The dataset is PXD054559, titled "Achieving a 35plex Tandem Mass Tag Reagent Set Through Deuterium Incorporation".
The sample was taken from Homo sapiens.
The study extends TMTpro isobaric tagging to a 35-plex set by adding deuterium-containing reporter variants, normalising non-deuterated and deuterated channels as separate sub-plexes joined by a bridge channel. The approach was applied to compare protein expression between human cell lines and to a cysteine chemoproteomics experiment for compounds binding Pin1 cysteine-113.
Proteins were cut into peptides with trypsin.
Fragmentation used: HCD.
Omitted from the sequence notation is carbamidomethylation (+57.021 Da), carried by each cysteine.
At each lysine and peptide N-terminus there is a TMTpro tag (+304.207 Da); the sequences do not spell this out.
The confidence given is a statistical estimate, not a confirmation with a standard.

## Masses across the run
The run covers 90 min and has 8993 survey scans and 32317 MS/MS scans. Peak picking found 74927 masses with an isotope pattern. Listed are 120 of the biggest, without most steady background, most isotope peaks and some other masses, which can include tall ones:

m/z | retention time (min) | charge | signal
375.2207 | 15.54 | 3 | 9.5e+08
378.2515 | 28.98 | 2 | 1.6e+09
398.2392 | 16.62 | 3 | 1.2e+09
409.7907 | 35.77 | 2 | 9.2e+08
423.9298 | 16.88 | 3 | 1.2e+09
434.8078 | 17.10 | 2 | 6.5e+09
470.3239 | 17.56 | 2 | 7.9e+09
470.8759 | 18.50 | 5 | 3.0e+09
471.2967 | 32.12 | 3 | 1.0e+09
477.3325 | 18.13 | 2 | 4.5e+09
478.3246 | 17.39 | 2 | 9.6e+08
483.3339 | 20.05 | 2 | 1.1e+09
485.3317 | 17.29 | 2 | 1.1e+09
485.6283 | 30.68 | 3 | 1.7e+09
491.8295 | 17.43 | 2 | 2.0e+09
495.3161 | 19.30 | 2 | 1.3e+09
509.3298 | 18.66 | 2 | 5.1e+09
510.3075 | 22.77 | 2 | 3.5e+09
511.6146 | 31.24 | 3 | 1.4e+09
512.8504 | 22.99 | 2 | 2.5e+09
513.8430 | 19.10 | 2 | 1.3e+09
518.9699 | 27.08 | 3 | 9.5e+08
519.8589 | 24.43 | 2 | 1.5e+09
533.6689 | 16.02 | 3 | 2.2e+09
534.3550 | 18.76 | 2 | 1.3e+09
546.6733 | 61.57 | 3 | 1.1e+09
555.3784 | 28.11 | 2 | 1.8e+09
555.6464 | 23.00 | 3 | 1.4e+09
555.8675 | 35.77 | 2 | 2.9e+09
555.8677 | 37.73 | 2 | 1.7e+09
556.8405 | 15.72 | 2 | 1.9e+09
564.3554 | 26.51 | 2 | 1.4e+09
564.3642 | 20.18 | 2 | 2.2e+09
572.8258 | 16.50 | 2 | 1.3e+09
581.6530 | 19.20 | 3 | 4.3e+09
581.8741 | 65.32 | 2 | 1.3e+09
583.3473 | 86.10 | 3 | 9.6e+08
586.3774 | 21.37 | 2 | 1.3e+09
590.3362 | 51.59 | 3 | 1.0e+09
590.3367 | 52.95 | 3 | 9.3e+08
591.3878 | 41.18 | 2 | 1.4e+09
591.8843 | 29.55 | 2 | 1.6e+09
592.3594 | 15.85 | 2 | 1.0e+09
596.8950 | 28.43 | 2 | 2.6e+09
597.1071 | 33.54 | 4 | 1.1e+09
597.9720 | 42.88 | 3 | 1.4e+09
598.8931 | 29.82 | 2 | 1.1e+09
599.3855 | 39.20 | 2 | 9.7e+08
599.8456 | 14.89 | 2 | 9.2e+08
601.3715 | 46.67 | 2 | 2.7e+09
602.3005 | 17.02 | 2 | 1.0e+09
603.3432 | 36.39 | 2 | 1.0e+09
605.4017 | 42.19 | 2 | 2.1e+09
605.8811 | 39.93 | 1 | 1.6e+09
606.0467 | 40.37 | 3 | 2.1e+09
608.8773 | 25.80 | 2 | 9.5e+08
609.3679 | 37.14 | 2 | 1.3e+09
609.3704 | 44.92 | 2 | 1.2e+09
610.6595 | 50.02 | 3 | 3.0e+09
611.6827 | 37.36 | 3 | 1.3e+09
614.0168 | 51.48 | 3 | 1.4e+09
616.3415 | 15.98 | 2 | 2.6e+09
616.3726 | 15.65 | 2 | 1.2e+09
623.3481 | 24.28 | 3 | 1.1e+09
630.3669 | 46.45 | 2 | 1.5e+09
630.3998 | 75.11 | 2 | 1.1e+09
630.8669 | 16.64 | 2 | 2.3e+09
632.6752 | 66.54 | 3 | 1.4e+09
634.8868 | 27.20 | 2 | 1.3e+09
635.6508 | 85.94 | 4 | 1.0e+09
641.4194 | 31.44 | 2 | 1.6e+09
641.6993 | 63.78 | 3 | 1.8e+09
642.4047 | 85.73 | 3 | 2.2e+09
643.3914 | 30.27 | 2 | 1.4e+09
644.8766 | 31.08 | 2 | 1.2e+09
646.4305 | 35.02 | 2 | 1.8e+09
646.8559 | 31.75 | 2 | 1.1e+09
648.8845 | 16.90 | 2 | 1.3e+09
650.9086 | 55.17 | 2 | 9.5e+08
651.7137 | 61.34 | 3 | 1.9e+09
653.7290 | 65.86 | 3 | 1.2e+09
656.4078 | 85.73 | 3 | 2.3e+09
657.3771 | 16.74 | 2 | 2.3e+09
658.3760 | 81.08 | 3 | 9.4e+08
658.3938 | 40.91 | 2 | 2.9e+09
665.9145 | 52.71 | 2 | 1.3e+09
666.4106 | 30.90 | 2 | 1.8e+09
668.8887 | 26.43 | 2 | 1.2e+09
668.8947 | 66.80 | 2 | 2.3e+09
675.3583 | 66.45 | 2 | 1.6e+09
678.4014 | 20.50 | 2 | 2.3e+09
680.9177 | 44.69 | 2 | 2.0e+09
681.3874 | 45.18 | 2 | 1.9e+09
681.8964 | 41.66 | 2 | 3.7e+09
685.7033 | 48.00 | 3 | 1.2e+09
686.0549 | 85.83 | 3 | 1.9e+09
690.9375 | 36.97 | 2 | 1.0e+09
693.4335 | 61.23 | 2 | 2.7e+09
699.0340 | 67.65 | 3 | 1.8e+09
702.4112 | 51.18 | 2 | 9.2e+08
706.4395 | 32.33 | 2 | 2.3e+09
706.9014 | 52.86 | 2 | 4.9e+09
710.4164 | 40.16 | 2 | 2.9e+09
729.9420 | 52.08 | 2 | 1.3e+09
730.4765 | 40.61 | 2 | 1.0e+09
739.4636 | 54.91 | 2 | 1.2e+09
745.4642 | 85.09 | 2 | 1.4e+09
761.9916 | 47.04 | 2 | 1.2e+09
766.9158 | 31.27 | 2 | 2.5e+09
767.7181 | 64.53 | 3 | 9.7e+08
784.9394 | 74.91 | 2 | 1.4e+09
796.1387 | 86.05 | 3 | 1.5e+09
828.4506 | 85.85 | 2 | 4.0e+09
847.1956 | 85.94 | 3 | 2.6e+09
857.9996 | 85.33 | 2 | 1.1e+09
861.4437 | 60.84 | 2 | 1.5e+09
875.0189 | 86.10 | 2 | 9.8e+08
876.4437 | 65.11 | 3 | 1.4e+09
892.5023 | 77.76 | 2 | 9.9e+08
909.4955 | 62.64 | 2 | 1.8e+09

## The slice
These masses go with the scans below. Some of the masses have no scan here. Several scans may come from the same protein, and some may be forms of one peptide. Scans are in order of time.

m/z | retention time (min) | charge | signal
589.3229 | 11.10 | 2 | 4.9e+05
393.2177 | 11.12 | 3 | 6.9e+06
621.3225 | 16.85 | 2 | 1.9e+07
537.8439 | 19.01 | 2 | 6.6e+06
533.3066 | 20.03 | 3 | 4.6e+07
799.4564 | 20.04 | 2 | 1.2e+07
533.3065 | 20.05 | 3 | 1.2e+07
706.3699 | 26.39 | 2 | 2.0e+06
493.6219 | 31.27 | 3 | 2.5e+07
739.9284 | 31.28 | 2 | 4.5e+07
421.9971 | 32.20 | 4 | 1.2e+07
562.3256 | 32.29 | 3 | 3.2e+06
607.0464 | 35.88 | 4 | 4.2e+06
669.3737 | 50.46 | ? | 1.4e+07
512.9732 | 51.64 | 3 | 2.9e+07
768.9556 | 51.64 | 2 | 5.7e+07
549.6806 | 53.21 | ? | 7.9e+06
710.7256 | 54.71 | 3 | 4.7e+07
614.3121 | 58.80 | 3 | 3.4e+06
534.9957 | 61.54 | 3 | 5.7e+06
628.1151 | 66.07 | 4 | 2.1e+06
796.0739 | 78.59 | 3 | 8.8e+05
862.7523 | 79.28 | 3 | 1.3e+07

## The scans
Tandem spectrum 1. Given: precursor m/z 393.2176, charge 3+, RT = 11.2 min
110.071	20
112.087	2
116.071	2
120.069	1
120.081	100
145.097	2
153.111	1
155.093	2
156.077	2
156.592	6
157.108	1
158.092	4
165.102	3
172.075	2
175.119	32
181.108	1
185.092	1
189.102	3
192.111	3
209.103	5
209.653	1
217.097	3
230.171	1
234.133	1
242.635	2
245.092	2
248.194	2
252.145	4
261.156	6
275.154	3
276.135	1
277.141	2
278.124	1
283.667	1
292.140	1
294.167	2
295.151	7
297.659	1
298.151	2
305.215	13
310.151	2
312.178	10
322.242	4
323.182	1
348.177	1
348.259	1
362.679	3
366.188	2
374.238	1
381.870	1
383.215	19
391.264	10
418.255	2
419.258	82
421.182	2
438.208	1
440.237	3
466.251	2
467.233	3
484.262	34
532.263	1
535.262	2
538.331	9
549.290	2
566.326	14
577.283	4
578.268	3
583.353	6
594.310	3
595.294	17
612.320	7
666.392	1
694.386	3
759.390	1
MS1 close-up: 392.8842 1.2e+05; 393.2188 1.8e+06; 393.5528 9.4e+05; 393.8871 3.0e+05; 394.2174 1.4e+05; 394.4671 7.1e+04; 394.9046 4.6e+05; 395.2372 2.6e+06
Peak assignments:
| m/z | ion |
|---|---|
| 175.119 | y1 +R |
| 312.178 | y2 +H |
| 156.592 | y2^2 |
| 383.215 | y3 +A |
| 192.111 | y3^2 |
| 484.262 | y4 +T |
| 242.635 | y4^2 |
| 612.320 | y5 +Q |
| 759.390 | y6 +F |
| 419.258 | b1 +N |
| 566.326 | b2 +F |
| 694.386 | b3 +Q |
| 157.108 | y1-18 |
| 158.092 | y1-17 |
| 294.167 | y2-18 |
| 295.151 | y2-17 |
| 366.188 | y3-17 |
| 466.251 | y4-18 |
| 467.233 | y4-17 |
| 594.310 | y5-18 |
| 595.294 | y5-17 |
| 297.659 | y5-18^2 |
| 298.151 | y5-17^2 |
| 391.264 | a1 |
| 538.331 | a2 |
| 666.392 | a3 |
| 181.108 | internal-AH-28 |
| 209.103 | internal-AH |
| 276.135 | internal-FQ |
| 292.140 | internal-TAH-18 |
| 310.151 | internal-TAH |
| 438.208 | internal-QTAH |
| 110.071 | imm H |
| 112.087 | imm R-17 |
| 120.081 | imm F |
| 305.215 | whole tag |
Possible sequences: {"NFQTAHR": "99%"}
From: PC4 and SFRS1-interacting protein (PSIP1, O75475)

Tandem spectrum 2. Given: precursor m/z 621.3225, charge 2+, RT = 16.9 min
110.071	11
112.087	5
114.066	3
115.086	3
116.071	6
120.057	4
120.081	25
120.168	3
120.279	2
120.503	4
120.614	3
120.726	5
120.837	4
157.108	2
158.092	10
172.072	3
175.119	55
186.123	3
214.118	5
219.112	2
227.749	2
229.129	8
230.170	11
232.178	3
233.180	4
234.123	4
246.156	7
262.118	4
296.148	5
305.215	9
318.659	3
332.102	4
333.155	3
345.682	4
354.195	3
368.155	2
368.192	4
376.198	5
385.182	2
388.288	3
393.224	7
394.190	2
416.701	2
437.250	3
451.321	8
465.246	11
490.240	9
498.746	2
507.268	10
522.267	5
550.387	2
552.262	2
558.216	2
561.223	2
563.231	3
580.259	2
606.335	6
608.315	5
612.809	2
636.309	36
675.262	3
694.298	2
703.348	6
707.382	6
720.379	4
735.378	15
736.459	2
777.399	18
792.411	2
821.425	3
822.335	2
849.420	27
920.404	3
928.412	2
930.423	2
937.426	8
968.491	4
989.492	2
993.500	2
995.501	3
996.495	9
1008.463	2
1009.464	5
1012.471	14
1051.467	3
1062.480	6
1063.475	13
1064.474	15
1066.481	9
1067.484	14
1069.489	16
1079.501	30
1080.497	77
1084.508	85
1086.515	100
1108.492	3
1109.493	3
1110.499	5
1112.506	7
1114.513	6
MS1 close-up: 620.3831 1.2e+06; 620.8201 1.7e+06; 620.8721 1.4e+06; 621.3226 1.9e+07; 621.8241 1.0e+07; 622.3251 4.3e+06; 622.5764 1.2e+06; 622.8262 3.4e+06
Peak assignments:
| m/z | ion |
|---|---|
| 175.119 | y1 +R |
| 246.156 | y2 +A |
| 393.224 | y3 +F |
| 507.268 | y4 +N |
| 606.335 | y5 +V |
| 720.379 | y6 +N |
| 777.399 | y7 +G |
| 465.246 | b1 +C |
| 522.267 | b2 +G |
| 636.309 | b3 +N |
| 735.378 | b4 +V |
| 849.420 | b5 +N |
| 996.495 | b6 +F |
| 157.108 | y1-18 |
| 158.092 | y1-17 |
| 229.129 | y2-17 |
| 376.198 | y3-17 |
| 490.240 | y4-17 |
| 703.348 | y6-17 |
| 437.250 | a1 |
| 608.315 | a3 |
| 707.382 | a4 |
| 821.425 | a5 |
| 968.491 | a6 |
| 612.809 | p-17^2 |
| 333.155 | internal-NFA |
| 385.182 | internal-GNVN |
| 112.087 | imm R-17 |
| 120.081 | imm F |
| 305.215 | whole tag |
Possible sequences: {"CGNVNFAR": "99%"}
From: Zinc finger Ran-binding domain-containing protein 2 (ZRANB2, O95218)

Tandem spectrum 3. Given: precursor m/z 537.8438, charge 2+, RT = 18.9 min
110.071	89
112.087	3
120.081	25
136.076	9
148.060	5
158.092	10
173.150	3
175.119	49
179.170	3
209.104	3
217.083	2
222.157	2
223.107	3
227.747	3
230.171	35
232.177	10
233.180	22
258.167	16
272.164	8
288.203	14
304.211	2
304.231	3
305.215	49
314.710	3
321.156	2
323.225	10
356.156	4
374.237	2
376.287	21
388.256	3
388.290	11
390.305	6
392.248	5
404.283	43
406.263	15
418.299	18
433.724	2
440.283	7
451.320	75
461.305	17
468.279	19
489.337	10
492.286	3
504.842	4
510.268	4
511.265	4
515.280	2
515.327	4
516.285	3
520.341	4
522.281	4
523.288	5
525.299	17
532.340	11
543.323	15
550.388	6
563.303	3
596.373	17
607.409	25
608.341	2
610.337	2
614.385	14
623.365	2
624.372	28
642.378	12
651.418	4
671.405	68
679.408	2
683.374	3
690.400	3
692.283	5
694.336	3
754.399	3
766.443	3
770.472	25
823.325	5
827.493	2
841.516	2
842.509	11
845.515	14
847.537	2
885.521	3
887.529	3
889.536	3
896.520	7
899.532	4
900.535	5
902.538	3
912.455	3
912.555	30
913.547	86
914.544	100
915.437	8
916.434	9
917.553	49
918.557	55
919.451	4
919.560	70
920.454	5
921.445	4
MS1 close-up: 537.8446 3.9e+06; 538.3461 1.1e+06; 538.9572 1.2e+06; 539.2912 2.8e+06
Peak assignments: -
Possible sequences: no peptide assigned

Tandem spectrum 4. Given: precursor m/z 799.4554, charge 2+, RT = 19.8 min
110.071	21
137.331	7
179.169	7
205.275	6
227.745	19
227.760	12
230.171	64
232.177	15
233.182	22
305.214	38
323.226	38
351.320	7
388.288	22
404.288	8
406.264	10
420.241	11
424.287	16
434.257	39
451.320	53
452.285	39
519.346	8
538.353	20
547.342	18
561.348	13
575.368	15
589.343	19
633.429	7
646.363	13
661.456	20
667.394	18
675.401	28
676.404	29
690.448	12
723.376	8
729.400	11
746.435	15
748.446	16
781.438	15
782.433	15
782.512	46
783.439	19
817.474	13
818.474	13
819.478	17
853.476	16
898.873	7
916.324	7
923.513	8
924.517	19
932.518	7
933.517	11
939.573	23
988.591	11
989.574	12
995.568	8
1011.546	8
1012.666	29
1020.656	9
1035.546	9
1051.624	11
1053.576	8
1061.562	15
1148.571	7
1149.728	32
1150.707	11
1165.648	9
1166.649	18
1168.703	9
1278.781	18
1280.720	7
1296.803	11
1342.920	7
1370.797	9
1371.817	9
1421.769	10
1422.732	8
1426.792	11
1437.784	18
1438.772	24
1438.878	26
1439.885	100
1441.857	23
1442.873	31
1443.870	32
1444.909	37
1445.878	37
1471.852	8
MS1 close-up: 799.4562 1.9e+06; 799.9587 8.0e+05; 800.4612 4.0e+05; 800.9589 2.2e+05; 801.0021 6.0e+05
Peak assignments:
| m/z | ion |
|---|---|
| 451.320 | y1 +K |
| 538.353 | y2 +S |
| 667.394 | y3 +E |
| 781.438 | y4 +N |
| 923.513 | y6 +AA |
| 434.257 | b1 +E |
| 547.342 | b2 +L |
| 675.401 | b3 +Q |
| 746.435 | b4 +A |
| 817.474 | b5 +A |
| 406.264 | a1 |
| 519.346 | a2 |
| 305.214 | whole tag |
| 818.474 | b5 iso1 |
Possible sequences: {"ELQAANESK": "99%"}
From: Switch-associated protein 70 (SWAP70, Q9UH65)

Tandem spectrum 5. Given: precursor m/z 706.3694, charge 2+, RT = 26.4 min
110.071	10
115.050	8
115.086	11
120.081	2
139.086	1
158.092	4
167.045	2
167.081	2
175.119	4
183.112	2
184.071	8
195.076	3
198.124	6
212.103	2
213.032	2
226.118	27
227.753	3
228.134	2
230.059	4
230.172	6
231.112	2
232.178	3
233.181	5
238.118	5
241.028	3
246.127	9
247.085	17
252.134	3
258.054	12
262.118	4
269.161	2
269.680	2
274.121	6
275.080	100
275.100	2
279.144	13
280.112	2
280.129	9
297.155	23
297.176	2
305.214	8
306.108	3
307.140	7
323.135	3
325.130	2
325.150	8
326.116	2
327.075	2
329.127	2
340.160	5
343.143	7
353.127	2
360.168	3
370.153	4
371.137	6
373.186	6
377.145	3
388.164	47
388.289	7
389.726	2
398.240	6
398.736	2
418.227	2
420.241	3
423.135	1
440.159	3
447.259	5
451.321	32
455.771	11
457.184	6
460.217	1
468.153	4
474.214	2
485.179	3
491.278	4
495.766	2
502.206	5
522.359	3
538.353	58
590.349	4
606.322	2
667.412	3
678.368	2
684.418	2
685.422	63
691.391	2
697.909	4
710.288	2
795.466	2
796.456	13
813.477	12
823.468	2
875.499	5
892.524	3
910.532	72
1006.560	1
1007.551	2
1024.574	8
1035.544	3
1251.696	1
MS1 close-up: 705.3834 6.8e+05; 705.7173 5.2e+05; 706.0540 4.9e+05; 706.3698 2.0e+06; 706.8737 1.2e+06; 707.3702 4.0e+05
Peak assignments: -
Possible sequences: not identified

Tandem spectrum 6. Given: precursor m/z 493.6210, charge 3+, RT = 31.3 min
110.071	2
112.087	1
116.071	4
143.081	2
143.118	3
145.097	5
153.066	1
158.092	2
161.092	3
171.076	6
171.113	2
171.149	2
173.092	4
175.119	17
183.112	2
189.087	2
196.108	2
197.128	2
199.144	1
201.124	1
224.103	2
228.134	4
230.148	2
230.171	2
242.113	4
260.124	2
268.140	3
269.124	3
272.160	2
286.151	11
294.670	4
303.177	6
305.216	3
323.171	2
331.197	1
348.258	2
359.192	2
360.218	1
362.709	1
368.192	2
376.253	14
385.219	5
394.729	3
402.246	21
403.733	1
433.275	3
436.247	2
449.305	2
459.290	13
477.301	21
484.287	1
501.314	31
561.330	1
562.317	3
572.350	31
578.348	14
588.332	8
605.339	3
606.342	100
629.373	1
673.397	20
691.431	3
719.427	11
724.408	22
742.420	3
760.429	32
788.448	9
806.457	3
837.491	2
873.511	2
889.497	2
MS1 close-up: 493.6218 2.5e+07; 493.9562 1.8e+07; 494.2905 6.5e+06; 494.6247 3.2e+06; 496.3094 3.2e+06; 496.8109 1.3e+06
Peak assignments:
| m/z | ion |
|---|---|
| 175.119 | y1 +R |
| 303.177 | y2 +Q |
| 402.246 | y3 +V |
| 501.314 | y4 +V |
| 572.350 | y5 +A |
| 673.397 | y6 +T |
| 760.429 | y7 +S |
| 873.511 | y8 +I |
| 376.253 | b1 +A |
| 477.301 | b2 +T |
| 606.342 | b3 +E |
| 719.427 | b4 +I |
| 806.457 | b5 +S |
| 158.092 | y1-17 |
| 286.151 | y2-17 |
| 385.219 | y3-17 |
| 484.287 | y4-17 |
| 742.420 | y7-18 |
| 459.290 | b2-18 |
| 588.332 | b3-18 |
| 788.448 | b5-18 |
| 889.497 | b6-18 |
| 348.258 | a1 |
| 449.305 | a2 |
| 578.348 | a3 |
| 691.431 | a4 |
| 143.118 | internal-AV-28 |
| 145.097 | internal-TA-28 |
| 161.092 | internal-ST-28 |
| 171.076 | internal-ST-18 |
| 171.113 | internal-AV |
| 171.149 | internal-VV-28 |
| 173.092 | internal-TA |
| 183.112 | internal-IS-18 |
| 189.087 | internal-ST |
| 199.144 | internal-VV |
| 201.124 | internal-IS |
| 228.134 | internal-VQ |
| 242.113 | internal-STA-18 |
| 260.124 | internal-STA |
| 272.160 | internal-TAV |
| 359.192 | internal-STAV |
| 112.087 | imm R-17 |
| 305.216 | whole tag |
Possible sequences: {"ATEISTAVVQR": "99%"}
From: Formin-binding protein 4 (FNBP4, Q8N3X1)

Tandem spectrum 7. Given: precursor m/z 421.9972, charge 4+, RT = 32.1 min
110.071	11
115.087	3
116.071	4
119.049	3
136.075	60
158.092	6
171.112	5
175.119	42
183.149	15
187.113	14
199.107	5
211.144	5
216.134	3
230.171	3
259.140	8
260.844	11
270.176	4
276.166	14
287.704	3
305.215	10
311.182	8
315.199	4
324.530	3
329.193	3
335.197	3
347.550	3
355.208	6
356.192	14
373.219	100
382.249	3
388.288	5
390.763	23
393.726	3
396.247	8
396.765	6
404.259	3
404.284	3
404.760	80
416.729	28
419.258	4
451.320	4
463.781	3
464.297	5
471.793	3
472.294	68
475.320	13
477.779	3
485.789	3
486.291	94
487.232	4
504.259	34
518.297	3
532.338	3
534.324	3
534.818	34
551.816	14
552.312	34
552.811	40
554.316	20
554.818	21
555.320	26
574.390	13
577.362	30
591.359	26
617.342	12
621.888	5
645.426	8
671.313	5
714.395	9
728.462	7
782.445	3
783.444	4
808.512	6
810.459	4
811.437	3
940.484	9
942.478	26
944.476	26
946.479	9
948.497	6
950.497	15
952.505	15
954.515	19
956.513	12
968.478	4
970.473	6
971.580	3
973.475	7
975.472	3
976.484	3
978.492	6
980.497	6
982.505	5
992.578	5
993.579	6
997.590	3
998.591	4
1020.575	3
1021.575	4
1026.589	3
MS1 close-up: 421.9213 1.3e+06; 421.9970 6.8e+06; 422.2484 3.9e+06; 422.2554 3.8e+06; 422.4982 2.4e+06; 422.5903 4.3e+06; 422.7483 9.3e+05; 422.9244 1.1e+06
Peak assignments:
| m/z | ion |
|---|---|
| 175.119 | y1 +R |
| 276.166 | y2 +T |
| 373.219 | y3 +P |
| 187.113 | y3^2 |
| 504.259 | y4 +M |
| 617.342 | y5 +L |
| 714.395 | y6 +P |
| 287.704 | b2^2 +LR |
| 808.512 | b4 +PH |
| 404.760 | b4^2 |
| 270.176 | b4^3 |
| 971.580 | b5 +Y |
| 486.291 | b5^2 |
| 324.530 | b5^3 |
| 534.818 | b6^2 +P |
| 591.359 | b7^2 +L |
| 158.092 | y1-17 |
| 259.140 | y2-17 |
| 355.208 | y3-18 |
| 356.192 | y3-17 |
| 487.232 | y4-17 |
| 396.247 | b4-17^2 |
| 477.779 | b5-17^2 |
| 171.112 | internal-PT-28 |
| 183.149 | internal-PL-28 |
| 199.107 | internal-PT |
| 211.144 | internal-PL |
| 110.071 | imm H |
| 136.075 | imm Y |
| 305.215 | whole tag |
Possible sequences: {"LRPHYPLMPTR": "99%"}
From: Methionine aminopeptidase 1 (METAP1, P53582)

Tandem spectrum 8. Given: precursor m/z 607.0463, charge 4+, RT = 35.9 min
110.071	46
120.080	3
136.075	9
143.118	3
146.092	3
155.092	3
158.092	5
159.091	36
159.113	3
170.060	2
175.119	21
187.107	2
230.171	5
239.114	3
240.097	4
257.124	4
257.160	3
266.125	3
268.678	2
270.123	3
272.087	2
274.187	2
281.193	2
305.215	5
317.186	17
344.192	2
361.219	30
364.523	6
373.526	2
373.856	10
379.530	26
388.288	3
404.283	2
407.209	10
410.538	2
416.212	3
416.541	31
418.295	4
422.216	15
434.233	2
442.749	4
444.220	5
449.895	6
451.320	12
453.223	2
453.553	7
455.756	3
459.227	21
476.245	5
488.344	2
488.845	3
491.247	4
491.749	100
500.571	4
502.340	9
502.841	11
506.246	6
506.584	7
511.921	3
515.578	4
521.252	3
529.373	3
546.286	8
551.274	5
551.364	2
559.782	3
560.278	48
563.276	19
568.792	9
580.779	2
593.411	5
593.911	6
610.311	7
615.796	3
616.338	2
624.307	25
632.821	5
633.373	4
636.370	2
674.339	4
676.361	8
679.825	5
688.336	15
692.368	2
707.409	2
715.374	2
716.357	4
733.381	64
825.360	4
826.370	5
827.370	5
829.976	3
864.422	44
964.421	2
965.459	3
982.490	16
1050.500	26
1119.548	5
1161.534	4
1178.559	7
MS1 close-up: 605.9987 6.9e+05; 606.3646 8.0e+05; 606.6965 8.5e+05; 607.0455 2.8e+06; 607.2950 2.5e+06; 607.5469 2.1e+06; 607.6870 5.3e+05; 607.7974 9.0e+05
Peak assignments:
| m/z | ion |
|---|---|
| 175.119 | y1 +R |
| 274.187 | y2 +V |
| 361.219 | y3 +S |
| 476.245 | y4 +D |
| 563.276 | y5 +S |
| 676.361 | y6 +L |
| 733.381 | y7 +G |
| 864.422 | y8 +M |
| 1050.500 | y9 +W |
| 1178.559 | y10 +Q |
| 317.186 | b3^2 +RGD |
| 434.233 | b5^2 +YA |
| 982.490 | b6 +D |
| 491.749 | b6^2 |
| 1119.548 | b7 +H |
| 560.278 | b7^2 |
| 373.856 | b7^3 |
| 624.307 | b8^2 +Q |
| 416.541 | b8^3 |
| 688.336 | b9^2 +Q |
| 459.227 | b9^3 |
| 521.252 | b10^3 +W |
| 158.092 | y1-17 |
| 257.160 | y2-17 |
| 344.192 | y3-17 |
| 715.374 | y7-18 |
| 716.357 | y7-17 |
| 1161.534 | y10-17 |
| 580.779 | y10-18^2 |
| 616.338 | b3-17 |
| 965.459 | b6-17 |
| 551.274 | b7-18^2 |
| 615.796 | b8-17^2 |
| 679.825 | b9-17^2 |
| 159.113 | internal-SV-28 |
| 187.107 | internal-SV |
| 257.124 | internal-QQ |
| 266.125 | internal-HQ |
| 110.071 | imm H |
| 136.075 | imm Y |
| 159.091 | imm W |
| 305.215 | whole tag |
Possible sequences: {"RGDYADHQQWMGLSDSVR": "99%"}
From: Gamma-crystallin D (CRYGD, P07320)

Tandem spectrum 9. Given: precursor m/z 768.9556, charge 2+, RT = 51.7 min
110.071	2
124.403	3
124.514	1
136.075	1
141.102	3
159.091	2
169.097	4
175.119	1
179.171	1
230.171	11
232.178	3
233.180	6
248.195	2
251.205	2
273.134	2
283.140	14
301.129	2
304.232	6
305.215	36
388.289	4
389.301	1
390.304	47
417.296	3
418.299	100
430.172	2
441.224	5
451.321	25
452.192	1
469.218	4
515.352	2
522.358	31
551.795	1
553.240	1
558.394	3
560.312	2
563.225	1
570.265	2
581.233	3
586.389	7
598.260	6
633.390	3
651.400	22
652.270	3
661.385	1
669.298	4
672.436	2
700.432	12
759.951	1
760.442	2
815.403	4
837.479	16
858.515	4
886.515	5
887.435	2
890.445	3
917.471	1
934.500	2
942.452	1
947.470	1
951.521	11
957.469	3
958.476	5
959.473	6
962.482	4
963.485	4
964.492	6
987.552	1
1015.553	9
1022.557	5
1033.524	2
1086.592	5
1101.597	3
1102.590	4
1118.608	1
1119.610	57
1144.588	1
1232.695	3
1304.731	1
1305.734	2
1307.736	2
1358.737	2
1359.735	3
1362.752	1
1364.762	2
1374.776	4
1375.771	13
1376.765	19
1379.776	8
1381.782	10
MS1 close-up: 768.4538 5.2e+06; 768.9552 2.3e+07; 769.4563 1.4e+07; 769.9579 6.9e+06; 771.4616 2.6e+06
Peak assignments:
| m/z | ion |
|---|---|
| 451.321 | y1 +K |
| 522.358 | y2 +A |
| 651.400 | y3 +E |
| 837.479 | y4 +W |
| 951.521 | y5 +N |
| 1022.557 | y6 +A |
| 1119.610 | y7 +P |
| 560.312 | y7^2 |
| 418.299 | b1 +L |
| 515.352 | b2 +P |
| 586.389 | b3 +A |
| 700.432 | b4 +N |
| 886.515 | b5 +W |
| 1015.553 | b6 +E |
| 1086.592 | b7 +A |
| 633.390 | y3-18 |
| 934.500 | y5-17 |
| 1101.597 | y7-18 |
| 1102.590 | y7-17 |
| 551.795 | y7-17^2 |
| 390.304 | a1 |
| 558.394 | a3 |
| 672.436 | a4 |
| 858.515 | a5 |
| 987.552 | a6 |
| 759.951 | p-18^2 |
| 760.442 | p-17^2 |
| 141.102 | internal-PA-28 |
| 169.097 | internal-PA |
| 273.134 | internal-NW-28 |
| 283.140 | internal-PAN |
| 301.129 | internal-NW |
| 430.172 | internal-NWE |
| 469.218 | internal-PANW |
| 598.260 | internal-PANWE |
| 669.298 | internal-PANWEA |
| 159.091 | imm W |
| 305.215 | whole tag |
Possible sequences: {"LPANWEAK": "99%"}
From: Pre-mRNA-splicing factor SYF2 (SYF2, O95926)

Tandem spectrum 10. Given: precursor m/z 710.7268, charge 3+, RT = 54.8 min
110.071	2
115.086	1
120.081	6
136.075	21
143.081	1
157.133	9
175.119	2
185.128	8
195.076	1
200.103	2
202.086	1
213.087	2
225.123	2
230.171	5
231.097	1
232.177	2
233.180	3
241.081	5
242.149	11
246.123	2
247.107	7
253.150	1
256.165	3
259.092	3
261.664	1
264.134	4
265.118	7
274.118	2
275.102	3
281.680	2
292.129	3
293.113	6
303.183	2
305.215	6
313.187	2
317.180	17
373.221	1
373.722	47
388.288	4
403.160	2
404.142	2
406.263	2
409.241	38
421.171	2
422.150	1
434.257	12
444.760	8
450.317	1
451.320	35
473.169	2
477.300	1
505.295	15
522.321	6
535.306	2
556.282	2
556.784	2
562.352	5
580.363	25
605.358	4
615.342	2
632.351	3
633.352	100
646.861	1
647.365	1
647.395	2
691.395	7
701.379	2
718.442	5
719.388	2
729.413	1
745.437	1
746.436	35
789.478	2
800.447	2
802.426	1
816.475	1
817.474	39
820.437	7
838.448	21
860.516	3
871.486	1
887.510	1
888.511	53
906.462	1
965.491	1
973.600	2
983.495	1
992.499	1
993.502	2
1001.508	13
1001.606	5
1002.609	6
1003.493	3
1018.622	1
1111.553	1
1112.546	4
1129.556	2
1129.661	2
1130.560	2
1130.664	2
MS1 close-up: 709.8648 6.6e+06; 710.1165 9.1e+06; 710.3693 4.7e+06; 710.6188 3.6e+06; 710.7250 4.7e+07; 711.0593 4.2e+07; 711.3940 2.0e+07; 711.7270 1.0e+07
Peak assignments:
| m/z | ion |
|---|---|
| 451.320 | y1 +K |
| 580.363 | y2 +E |
| 838.448 | y4 +EE |
| 1001.508 | y5 +Y |
| 434.257 | b1 +E |
| 505.295 | b2 +A |
| 633.352 | b3 +Q |
| 746.436 | b4 +L |
| 817.474 | b5 +A |
| 888.511 | b6 +A |
| 1129.661 | b8 +LQ |
| 562.352 | y2-18 |
| 281.680 | y2-18^2 |
| 691.395 | y3-18 |
| 820.437 | y4-18 |
| 983.495 | y5-18 |
| 1111.553 | y6-18 |
| 1112.546 | y6-17 |
| 556.282 | y6-18^2 |
| 615.342 | b3-18 |
| 729.413 | b4-17 |
| 800.447 | b5-17 |
| 871.486 | b6-17 |
| 406.263 | a1 |
| 477.300 | a2 |
| 605.358 | a3 |
| 718.442 | a4 |
| 789.478 | a5 |
| 860.516 | a6 |
| 115.086 | internal-AA-28 |
| 143.081 | internal-AA |
| 157.133 | internal-LA-28 |
| 185.128 | internal-LA |
| 200.103 | internal-AQ |
| 231.097 | internal-EE-28 |
| 241.081 | internal-EE-18 |
| 242.149 | internal-QL |
| 256.165 | internal-LAA |
| 259.092 | internal-EE |
| 264.134 | internal-QY-28 |
| 265.118 | internal-YE-28 |
| 275.102 | internal-YE-18 |
| 292.129 | internal-QY |
| 293.113 | internal-YE |
| 313.187 | internal-AQL |
| 403.160 | internal-QYE-18 |
| 421.171 | internal-QYE |
| 136.075 | imm Y |
| 305.215 | whole tag |
| 556.784 | y6-18^2 iso1 |
| 1130.664 | b8 iso1 |
Possible sequences: {"EAQLAALQYEEEK": "99%"}
From: DISP complex protein LRCH3 (LRCH3, Q96II8)

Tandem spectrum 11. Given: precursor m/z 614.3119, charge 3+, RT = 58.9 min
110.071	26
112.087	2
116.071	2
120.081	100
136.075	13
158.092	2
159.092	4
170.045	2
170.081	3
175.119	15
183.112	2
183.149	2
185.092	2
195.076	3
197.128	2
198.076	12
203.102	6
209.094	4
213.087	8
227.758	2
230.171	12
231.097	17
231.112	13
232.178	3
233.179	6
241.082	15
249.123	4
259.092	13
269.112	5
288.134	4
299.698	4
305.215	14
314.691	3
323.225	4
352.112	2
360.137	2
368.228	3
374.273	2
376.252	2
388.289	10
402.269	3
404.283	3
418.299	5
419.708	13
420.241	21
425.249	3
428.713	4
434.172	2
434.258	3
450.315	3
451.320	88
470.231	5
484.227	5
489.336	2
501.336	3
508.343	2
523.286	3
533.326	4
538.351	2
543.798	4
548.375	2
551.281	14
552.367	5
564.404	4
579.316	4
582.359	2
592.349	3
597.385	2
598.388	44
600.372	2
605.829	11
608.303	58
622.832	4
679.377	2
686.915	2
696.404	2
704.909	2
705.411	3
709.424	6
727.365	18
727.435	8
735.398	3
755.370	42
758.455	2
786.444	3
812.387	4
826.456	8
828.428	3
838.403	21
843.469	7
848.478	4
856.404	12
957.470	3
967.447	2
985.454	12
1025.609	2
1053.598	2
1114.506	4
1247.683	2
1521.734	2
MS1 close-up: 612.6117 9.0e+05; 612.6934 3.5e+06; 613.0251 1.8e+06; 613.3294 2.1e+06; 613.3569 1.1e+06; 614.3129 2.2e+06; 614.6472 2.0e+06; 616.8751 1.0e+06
Peak assignments:
| m/z | ion |
|---|---|
| 451.320 | y1 +K |
| 598.388 | y2 +F |
| 299.698 | y2^2 |
| 727.435 | y3 +E |
| 420.241 | b1 +D |
| 551.281 | b2 +M |
| 608.303 | b3 +G |
| 755.370 | b4 +F |
| 985.454 | b6 +TE |
| 1114.506 | b7 +E |
| 709.424 | y3-18 |
| 838.403 | b5-18 |
| 967.447 | b6-18 |
| 523.286 | a2 |
| 957.470 | a6 |
| 203.102 | internal-TE-28 |
| 213.087 | internal-TE-18 |
| 231.097 | internal-TE |
| 231.112 | internal-FT-18 |
| 241.082 | internal-EE-18 |
| 249.123 | internal-FT |
| 259.092 | internal-EE |
| 360.137 | internal-TEE |
| 120.081 | imm F |
| 305.215 | whole tag |
Possible sequences: {"DMGFTEEEFK": "99%"}
From: Adenosine deaminase (ADA, P00813)

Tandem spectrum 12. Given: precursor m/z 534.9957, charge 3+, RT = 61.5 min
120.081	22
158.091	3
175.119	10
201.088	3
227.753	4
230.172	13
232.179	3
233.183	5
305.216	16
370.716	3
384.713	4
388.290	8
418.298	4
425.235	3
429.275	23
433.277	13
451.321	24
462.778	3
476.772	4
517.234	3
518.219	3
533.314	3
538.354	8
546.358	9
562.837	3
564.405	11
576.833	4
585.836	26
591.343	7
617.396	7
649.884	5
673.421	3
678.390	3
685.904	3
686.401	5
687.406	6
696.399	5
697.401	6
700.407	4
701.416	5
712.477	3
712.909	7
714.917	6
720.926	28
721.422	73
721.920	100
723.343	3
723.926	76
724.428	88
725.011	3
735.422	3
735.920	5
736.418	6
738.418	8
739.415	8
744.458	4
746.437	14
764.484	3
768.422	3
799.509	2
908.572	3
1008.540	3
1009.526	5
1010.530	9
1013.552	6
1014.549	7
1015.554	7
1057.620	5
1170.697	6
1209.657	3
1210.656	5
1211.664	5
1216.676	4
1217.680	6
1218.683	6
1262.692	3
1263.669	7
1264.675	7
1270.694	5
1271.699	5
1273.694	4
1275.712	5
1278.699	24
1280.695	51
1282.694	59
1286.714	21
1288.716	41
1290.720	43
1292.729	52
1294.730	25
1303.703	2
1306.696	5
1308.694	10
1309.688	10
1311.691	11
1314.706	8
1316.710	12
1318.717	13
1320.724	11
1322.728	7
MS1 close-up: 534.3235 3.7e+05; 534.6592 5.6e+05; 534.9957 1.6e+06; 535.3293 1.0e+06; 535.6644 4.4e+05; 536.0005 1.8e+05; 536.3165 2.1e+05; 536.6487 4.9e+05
Peak assignments: -
Possible sequences: unidentified

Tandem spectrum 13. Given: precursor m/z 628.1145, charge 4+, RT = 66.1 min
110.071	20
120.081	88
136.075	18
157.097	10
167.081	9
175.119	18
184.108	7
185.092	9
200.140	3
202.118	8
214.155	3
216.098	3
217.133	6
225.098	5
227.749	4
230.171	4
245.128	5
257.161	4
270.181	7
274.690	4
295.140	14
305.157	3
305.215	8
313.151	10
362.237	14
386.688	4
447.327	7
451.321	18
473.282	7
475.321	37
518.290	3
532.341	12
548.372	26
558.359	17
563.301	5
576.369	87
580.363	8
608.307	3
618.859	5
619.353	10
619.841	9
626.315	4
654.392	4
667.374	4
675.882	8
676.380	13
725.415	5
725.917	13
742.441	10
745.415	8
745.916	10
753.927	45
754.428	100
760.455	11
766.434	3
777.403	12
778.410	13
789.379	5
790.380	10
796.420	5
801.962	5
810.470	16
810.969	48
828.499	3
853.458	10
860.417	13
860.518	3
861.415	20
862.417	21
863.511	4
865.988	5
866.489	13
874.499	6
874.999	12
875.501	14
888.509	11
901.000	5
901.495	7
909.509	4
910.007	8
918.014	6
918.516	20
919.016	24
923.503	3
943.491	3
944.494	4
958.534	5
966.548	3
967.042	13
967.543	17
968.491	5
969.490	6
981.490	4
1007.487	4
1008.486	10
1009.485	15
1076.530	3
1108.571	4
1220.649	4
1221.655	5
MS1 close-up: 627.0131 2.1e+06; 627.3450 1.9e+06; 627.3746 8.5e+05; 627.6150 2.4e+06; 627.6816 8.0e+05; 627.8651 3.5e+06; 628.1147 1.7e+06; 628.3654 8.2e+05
Peak assignments:
| m/z | ion |
|---|---|
| 175.119 | y1 +R |
| 473.282 | y4 +AQV |
| 766.434 | y7 +HGV |
| 853.458 | y8 +S |
| 968.491 | y9 +D |
| 619.353 | y11^2 +LR |
| 675.882 | y12^2 +I |
| 725.415 | y13^2 +V |
| 753.927 | y14^2 +G |
| 810.470 | y15^2 +I |
| 874.499 | y16^2 +Q |
| 918.014 | y17^2 +S |
| 966.548 | y18^2 +P |
| 362.237 | b1 +G |
| 475.321 | b2 +L |
| 576.369 | b3 +T |
| 760.455 | b5 +PS |
| 888.509 | b6 +Q |
| 745.415 | b19^3 |
| 257.161 | y2-17 |
| 1220.649 | y11-17 |
| 667.374 | y12-17^2 |
| 801.962 | y15-17^2 |
| 865.988 | y16-17^2 |
| 909.509 | y17-17^2 |
| 558.359 | b3-18 |
| 742.441 | b5-18 |
| 447.327 | a2 |
| 548.372 | a3 |
| 860.518 | a6 |
| 270.181 | internal-IGV |
| 295.140 | internal-PSQ-18 |
| 313.151 | internal-PSQ |
| 110.071 | imm H |
| 305.215 | whole tag |
| 676.380 | y12^2 iso1 |
| 725.917 | y13^2 iso1 |
| 754.428 | y14^2 iso1 |
| 810.969 | y15^2 iso1 |
| 866.489 | y16-17^2 iso1 |
| 874.999 | y16^2 iso1 |
| 875.501 | y16^2 iso2 |
| 910.007 | y17-17^2 iso1 |
| 918.516 | y17^2 iso1 |
| 919.016 | y17^2 iso2 |
| 967.042 | y18^2 iso1 |
| 967.543 | y18^2 iso2 |
| 969.490 | y9 iso1 |
| 1221.655 | y11-17 iso1 |
Possible sequences: {"GLTPSQIGVILRDSHGVAQVR as its M+2 isotope": "99%"}
From: Small ribosomal subunit protein uS15 (RPS13, P62277)

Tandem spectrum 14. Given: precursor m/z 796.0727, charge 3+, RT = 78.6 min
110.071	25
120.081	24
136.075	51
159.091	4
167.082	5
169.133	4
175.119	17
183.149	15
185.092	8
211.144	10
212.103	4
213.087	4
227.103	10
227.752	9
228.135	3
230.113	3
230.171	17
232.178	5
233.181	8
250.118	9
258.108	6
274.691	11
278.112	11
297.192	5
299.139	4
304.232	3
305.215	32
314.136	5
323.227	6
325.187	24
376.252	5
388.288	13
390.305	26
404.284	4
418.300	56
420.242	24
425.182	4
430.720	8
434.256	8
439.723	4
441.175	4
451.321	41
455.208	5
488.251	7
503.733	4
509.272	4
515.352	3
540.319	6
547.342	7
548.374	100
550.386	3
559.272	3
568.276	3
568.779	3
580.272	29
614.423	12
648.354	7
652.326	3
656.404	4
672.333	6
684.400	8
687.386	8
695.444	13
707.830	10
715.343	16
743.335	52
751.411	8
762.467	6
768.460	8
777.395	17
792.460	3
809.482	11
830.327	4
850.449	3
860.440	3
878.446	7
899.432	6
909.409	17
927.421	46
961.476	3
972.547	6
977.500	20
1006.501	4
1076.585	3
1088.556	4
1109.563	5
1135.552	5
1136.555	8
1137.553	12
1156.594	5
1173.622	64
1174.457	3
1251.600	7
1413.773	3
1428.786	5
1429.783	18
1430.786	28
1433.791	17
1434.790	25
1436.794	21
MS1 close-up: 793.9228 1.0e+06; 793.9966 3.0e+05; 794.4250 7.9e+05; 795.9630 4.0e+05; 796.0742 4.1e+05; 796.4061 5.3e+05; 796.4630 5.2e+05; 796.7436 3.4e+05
Peak assignments:
| m/z | ion |
|---|---|
| 451.321 | y1 +K |
| 548.374 | y2 +P |
| 274.691 | y2^2 |
| 695.444 | y3 +F |
| 809.482 | y4 +N |
| 972.547 | y5 +Y |
| 420.242 | b1 +N(deam) |
| 580.272 | b2 +C |
| 743.335 | b3 +Y |
| 927.421 | b5 +PS |
| 1137.553 | b7 +PL |
| 1251.600 | b8 +N |
| 792.460 | y4-17 |
| 909.409 | b5-18 |
| 715.343 | a3 |
| 1109.563 | a7 |
| 325.187 | internal-PLN |
| 425.182 | internal-YNF |
| 441.175 | internal-NYY |
| 488.251 | internal-PLNY |
| 509.272 | internal-PSPLN |
| 672.333 | internal-PSPLNY |
| 120.081 | imm F |
| 136.075 | imm Y |
| 305.215 | whole tag |
Possible sequences: {"N(deam)CYPSPLNYYNFPK": "99%"}
From: Methionine aminopeptidase 1 (METAP1, P53582)

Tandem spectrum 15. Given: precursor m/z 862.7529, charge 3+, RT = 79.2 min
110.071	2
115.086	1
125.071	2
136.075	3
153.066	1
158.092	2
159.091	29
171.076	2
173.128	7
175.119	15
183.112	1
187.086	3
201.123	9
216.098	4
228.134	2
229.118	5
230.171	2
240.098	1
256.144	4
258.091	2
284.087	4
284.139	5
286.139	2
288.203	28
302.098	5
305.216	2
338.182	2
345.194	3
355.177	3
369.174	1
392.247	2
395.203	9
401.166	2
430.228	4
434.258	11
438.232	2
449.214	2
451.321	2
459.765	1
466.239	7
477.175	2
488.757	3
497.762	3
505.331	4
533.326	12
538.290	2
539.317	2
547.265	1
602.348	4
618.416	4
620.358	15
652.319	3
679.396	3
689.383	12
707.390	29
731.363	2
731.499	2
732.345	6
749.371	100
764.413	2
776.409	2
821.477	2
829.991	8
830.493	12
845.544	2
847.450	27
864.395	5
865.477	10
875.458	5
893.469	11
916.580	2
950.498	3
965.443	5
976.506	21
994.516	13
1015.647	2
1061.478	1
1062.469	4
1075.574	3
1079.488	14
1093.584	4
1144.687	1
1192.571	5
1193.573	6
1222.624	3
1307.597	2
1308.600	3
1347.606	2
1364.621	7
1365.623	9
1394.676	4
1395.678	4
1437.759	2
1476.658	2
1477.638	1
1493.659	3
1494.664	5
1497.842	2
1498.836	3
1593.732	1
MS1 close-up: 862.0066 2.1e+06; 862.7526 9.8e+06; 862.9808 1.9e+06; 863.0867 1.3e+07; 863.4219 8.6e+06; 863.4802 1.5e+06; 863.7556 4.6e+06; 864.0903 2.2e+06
Peak assignments:
| m/z | ion |
|---|---|
| 175.119 | y1 +R |
| 338.182 | y2 +Y |
| 395.203 | y3 +G |
| 466.239 | y4 +A |
| 652.319 | y5 +W |
| 749.371 | y6 +P |
| 864.395 | y7 +D |
| 965.443 | y8 +T |
| 1079.488 | y9 +N |
| 1192.571 | y10 +I |
| 1307.597 | y11 +D |
| 1364.621 | y12 +G |
| 1493.659 | y13 +E |
| 434.258 | b1 +E |
| 533.326 | b2 +V |
| 620.358 | b3 +S |
| 707.390 | b4 +S |
| 893.469 | b5 +W |
| 994.516 | b6 +T |
| 1093.584 | b7 +V |
| 1222.624 | b8 +E |
| 1394.676 | b10 +GD |
| 158.092 | y1-17 |
| 449.214 | y4-17 |
| 732.345 | y6-17 |
| 1061.478 | y9-18 |
| 1062.469 | y9-17 |
| 1347.606 | y12-17 |
| 602.348 | b3-18 |
| 689.383 | b4-18 |
| 875.458 | b5-18 |
| 976.506 | b6-18 |
| 1075.574 | b7-18 |
| 505.331 | a2 |
| 679.396 | a4 |
| 865.477 | a5 |
| 173.128 | internal-TV-28 |
| 183.112 | internal-TV-18 |
| 201.123 | internal-TV |
| 216.098 | internal-NT |
| 228.134 | internal-IN |
| 229.118 | internal-VE |
| 256.144 | internal-PW-28 |
| 284.087 | internal-EGD-18 |
| 284.139 | internal-PW |
| 286.139 | internal-VEG |
| 302.098 | internal-EGD |
| 355.177 | internal-PWA |
| 401.166 | internal-VEGD |
| 136.075 | imm Y |
| 159.091 | imm W |
| 305.216 | whole tag |
| 1193.573 | y10 iso1 |
| 1365.623 | y12 iso1 |
| 1395.678 | b10 iso1 |
| 1494.664 | y13 iso1 |
Possible sequences: {"EVSSWTVEGDINTDPWAGYR": "99%"}
From: Methionine aminopeptidase 1 (METAP1, P53582)

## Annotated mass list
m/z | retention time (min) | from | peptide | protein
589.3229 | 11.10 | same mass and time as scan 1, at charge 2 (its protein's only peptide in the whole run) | NFQTAHR | PSIP1 (rests on one peptide)
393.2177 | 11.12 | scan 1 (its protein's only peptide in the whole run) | NFQTAHR | PSIP1 (rests on one peptide)
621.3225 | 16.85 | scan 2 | CGNVNFAR | ZRANB2
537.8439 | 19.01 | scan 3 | unassigned | -
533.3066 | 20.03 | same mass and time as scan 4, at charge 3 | ELQAANESK | SWAP70
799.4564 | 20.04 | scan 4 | ELQAANESK | SWAP70
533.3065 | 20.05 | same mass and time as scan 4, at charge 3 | ELQAANESK | SWAP70
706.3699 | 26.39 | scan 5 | unassigned | -
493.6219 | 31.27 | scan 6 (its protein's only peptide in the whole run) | ATEISTAVVQR | FNBP4 (rests on one peptide)
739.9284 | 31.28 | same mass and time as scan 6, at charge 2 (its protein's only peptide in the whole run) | ATEISTAVVQR | FNBP4 (rests on one peptide)
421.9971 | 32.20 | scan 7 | LRPHYPLMPTR | METAP1
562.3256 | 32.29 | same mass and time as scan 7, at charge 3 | LRPHYPLMPTR | METAP1
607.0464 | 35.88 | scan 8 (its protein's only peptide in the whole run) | RGDYADHQQWMGLSDSVR | CRYGD (rests on one peptide)
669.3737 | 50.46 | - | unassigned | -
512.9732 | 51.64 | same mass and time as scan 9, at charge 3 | LPANWEAK | SYF2
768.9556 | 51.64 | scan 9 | LPANWEAK | SYF2
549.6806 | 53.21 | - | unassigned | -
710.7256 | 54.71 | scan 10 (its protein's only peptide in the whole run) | EAQLAALQYEEEK | LRCH3 (rests on one peptide)
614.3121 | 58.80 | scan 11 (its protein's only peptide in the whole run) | DMGFTEEEFK | ADA (rests on one peptide)
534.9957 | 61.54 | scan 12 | unassigned | -
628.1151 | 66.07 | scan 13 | GLTPSQIGVILRDSHGVAQVR as its M+2 isotope | RPS13
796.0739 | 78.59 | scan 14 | N(deam)CYPSPLNYYNFPK | METAP1
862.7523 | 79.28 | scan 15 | EVSSWTVEGDINTDPWAGYR | METAP1

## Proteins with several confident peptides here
- Scans 7, 14 and 15: 3 peptides of Methionine aminopeptidase 1 (METAP1, P53582). These scans cover residues 63-82, 87-97 and 178-191 of its 386 residues.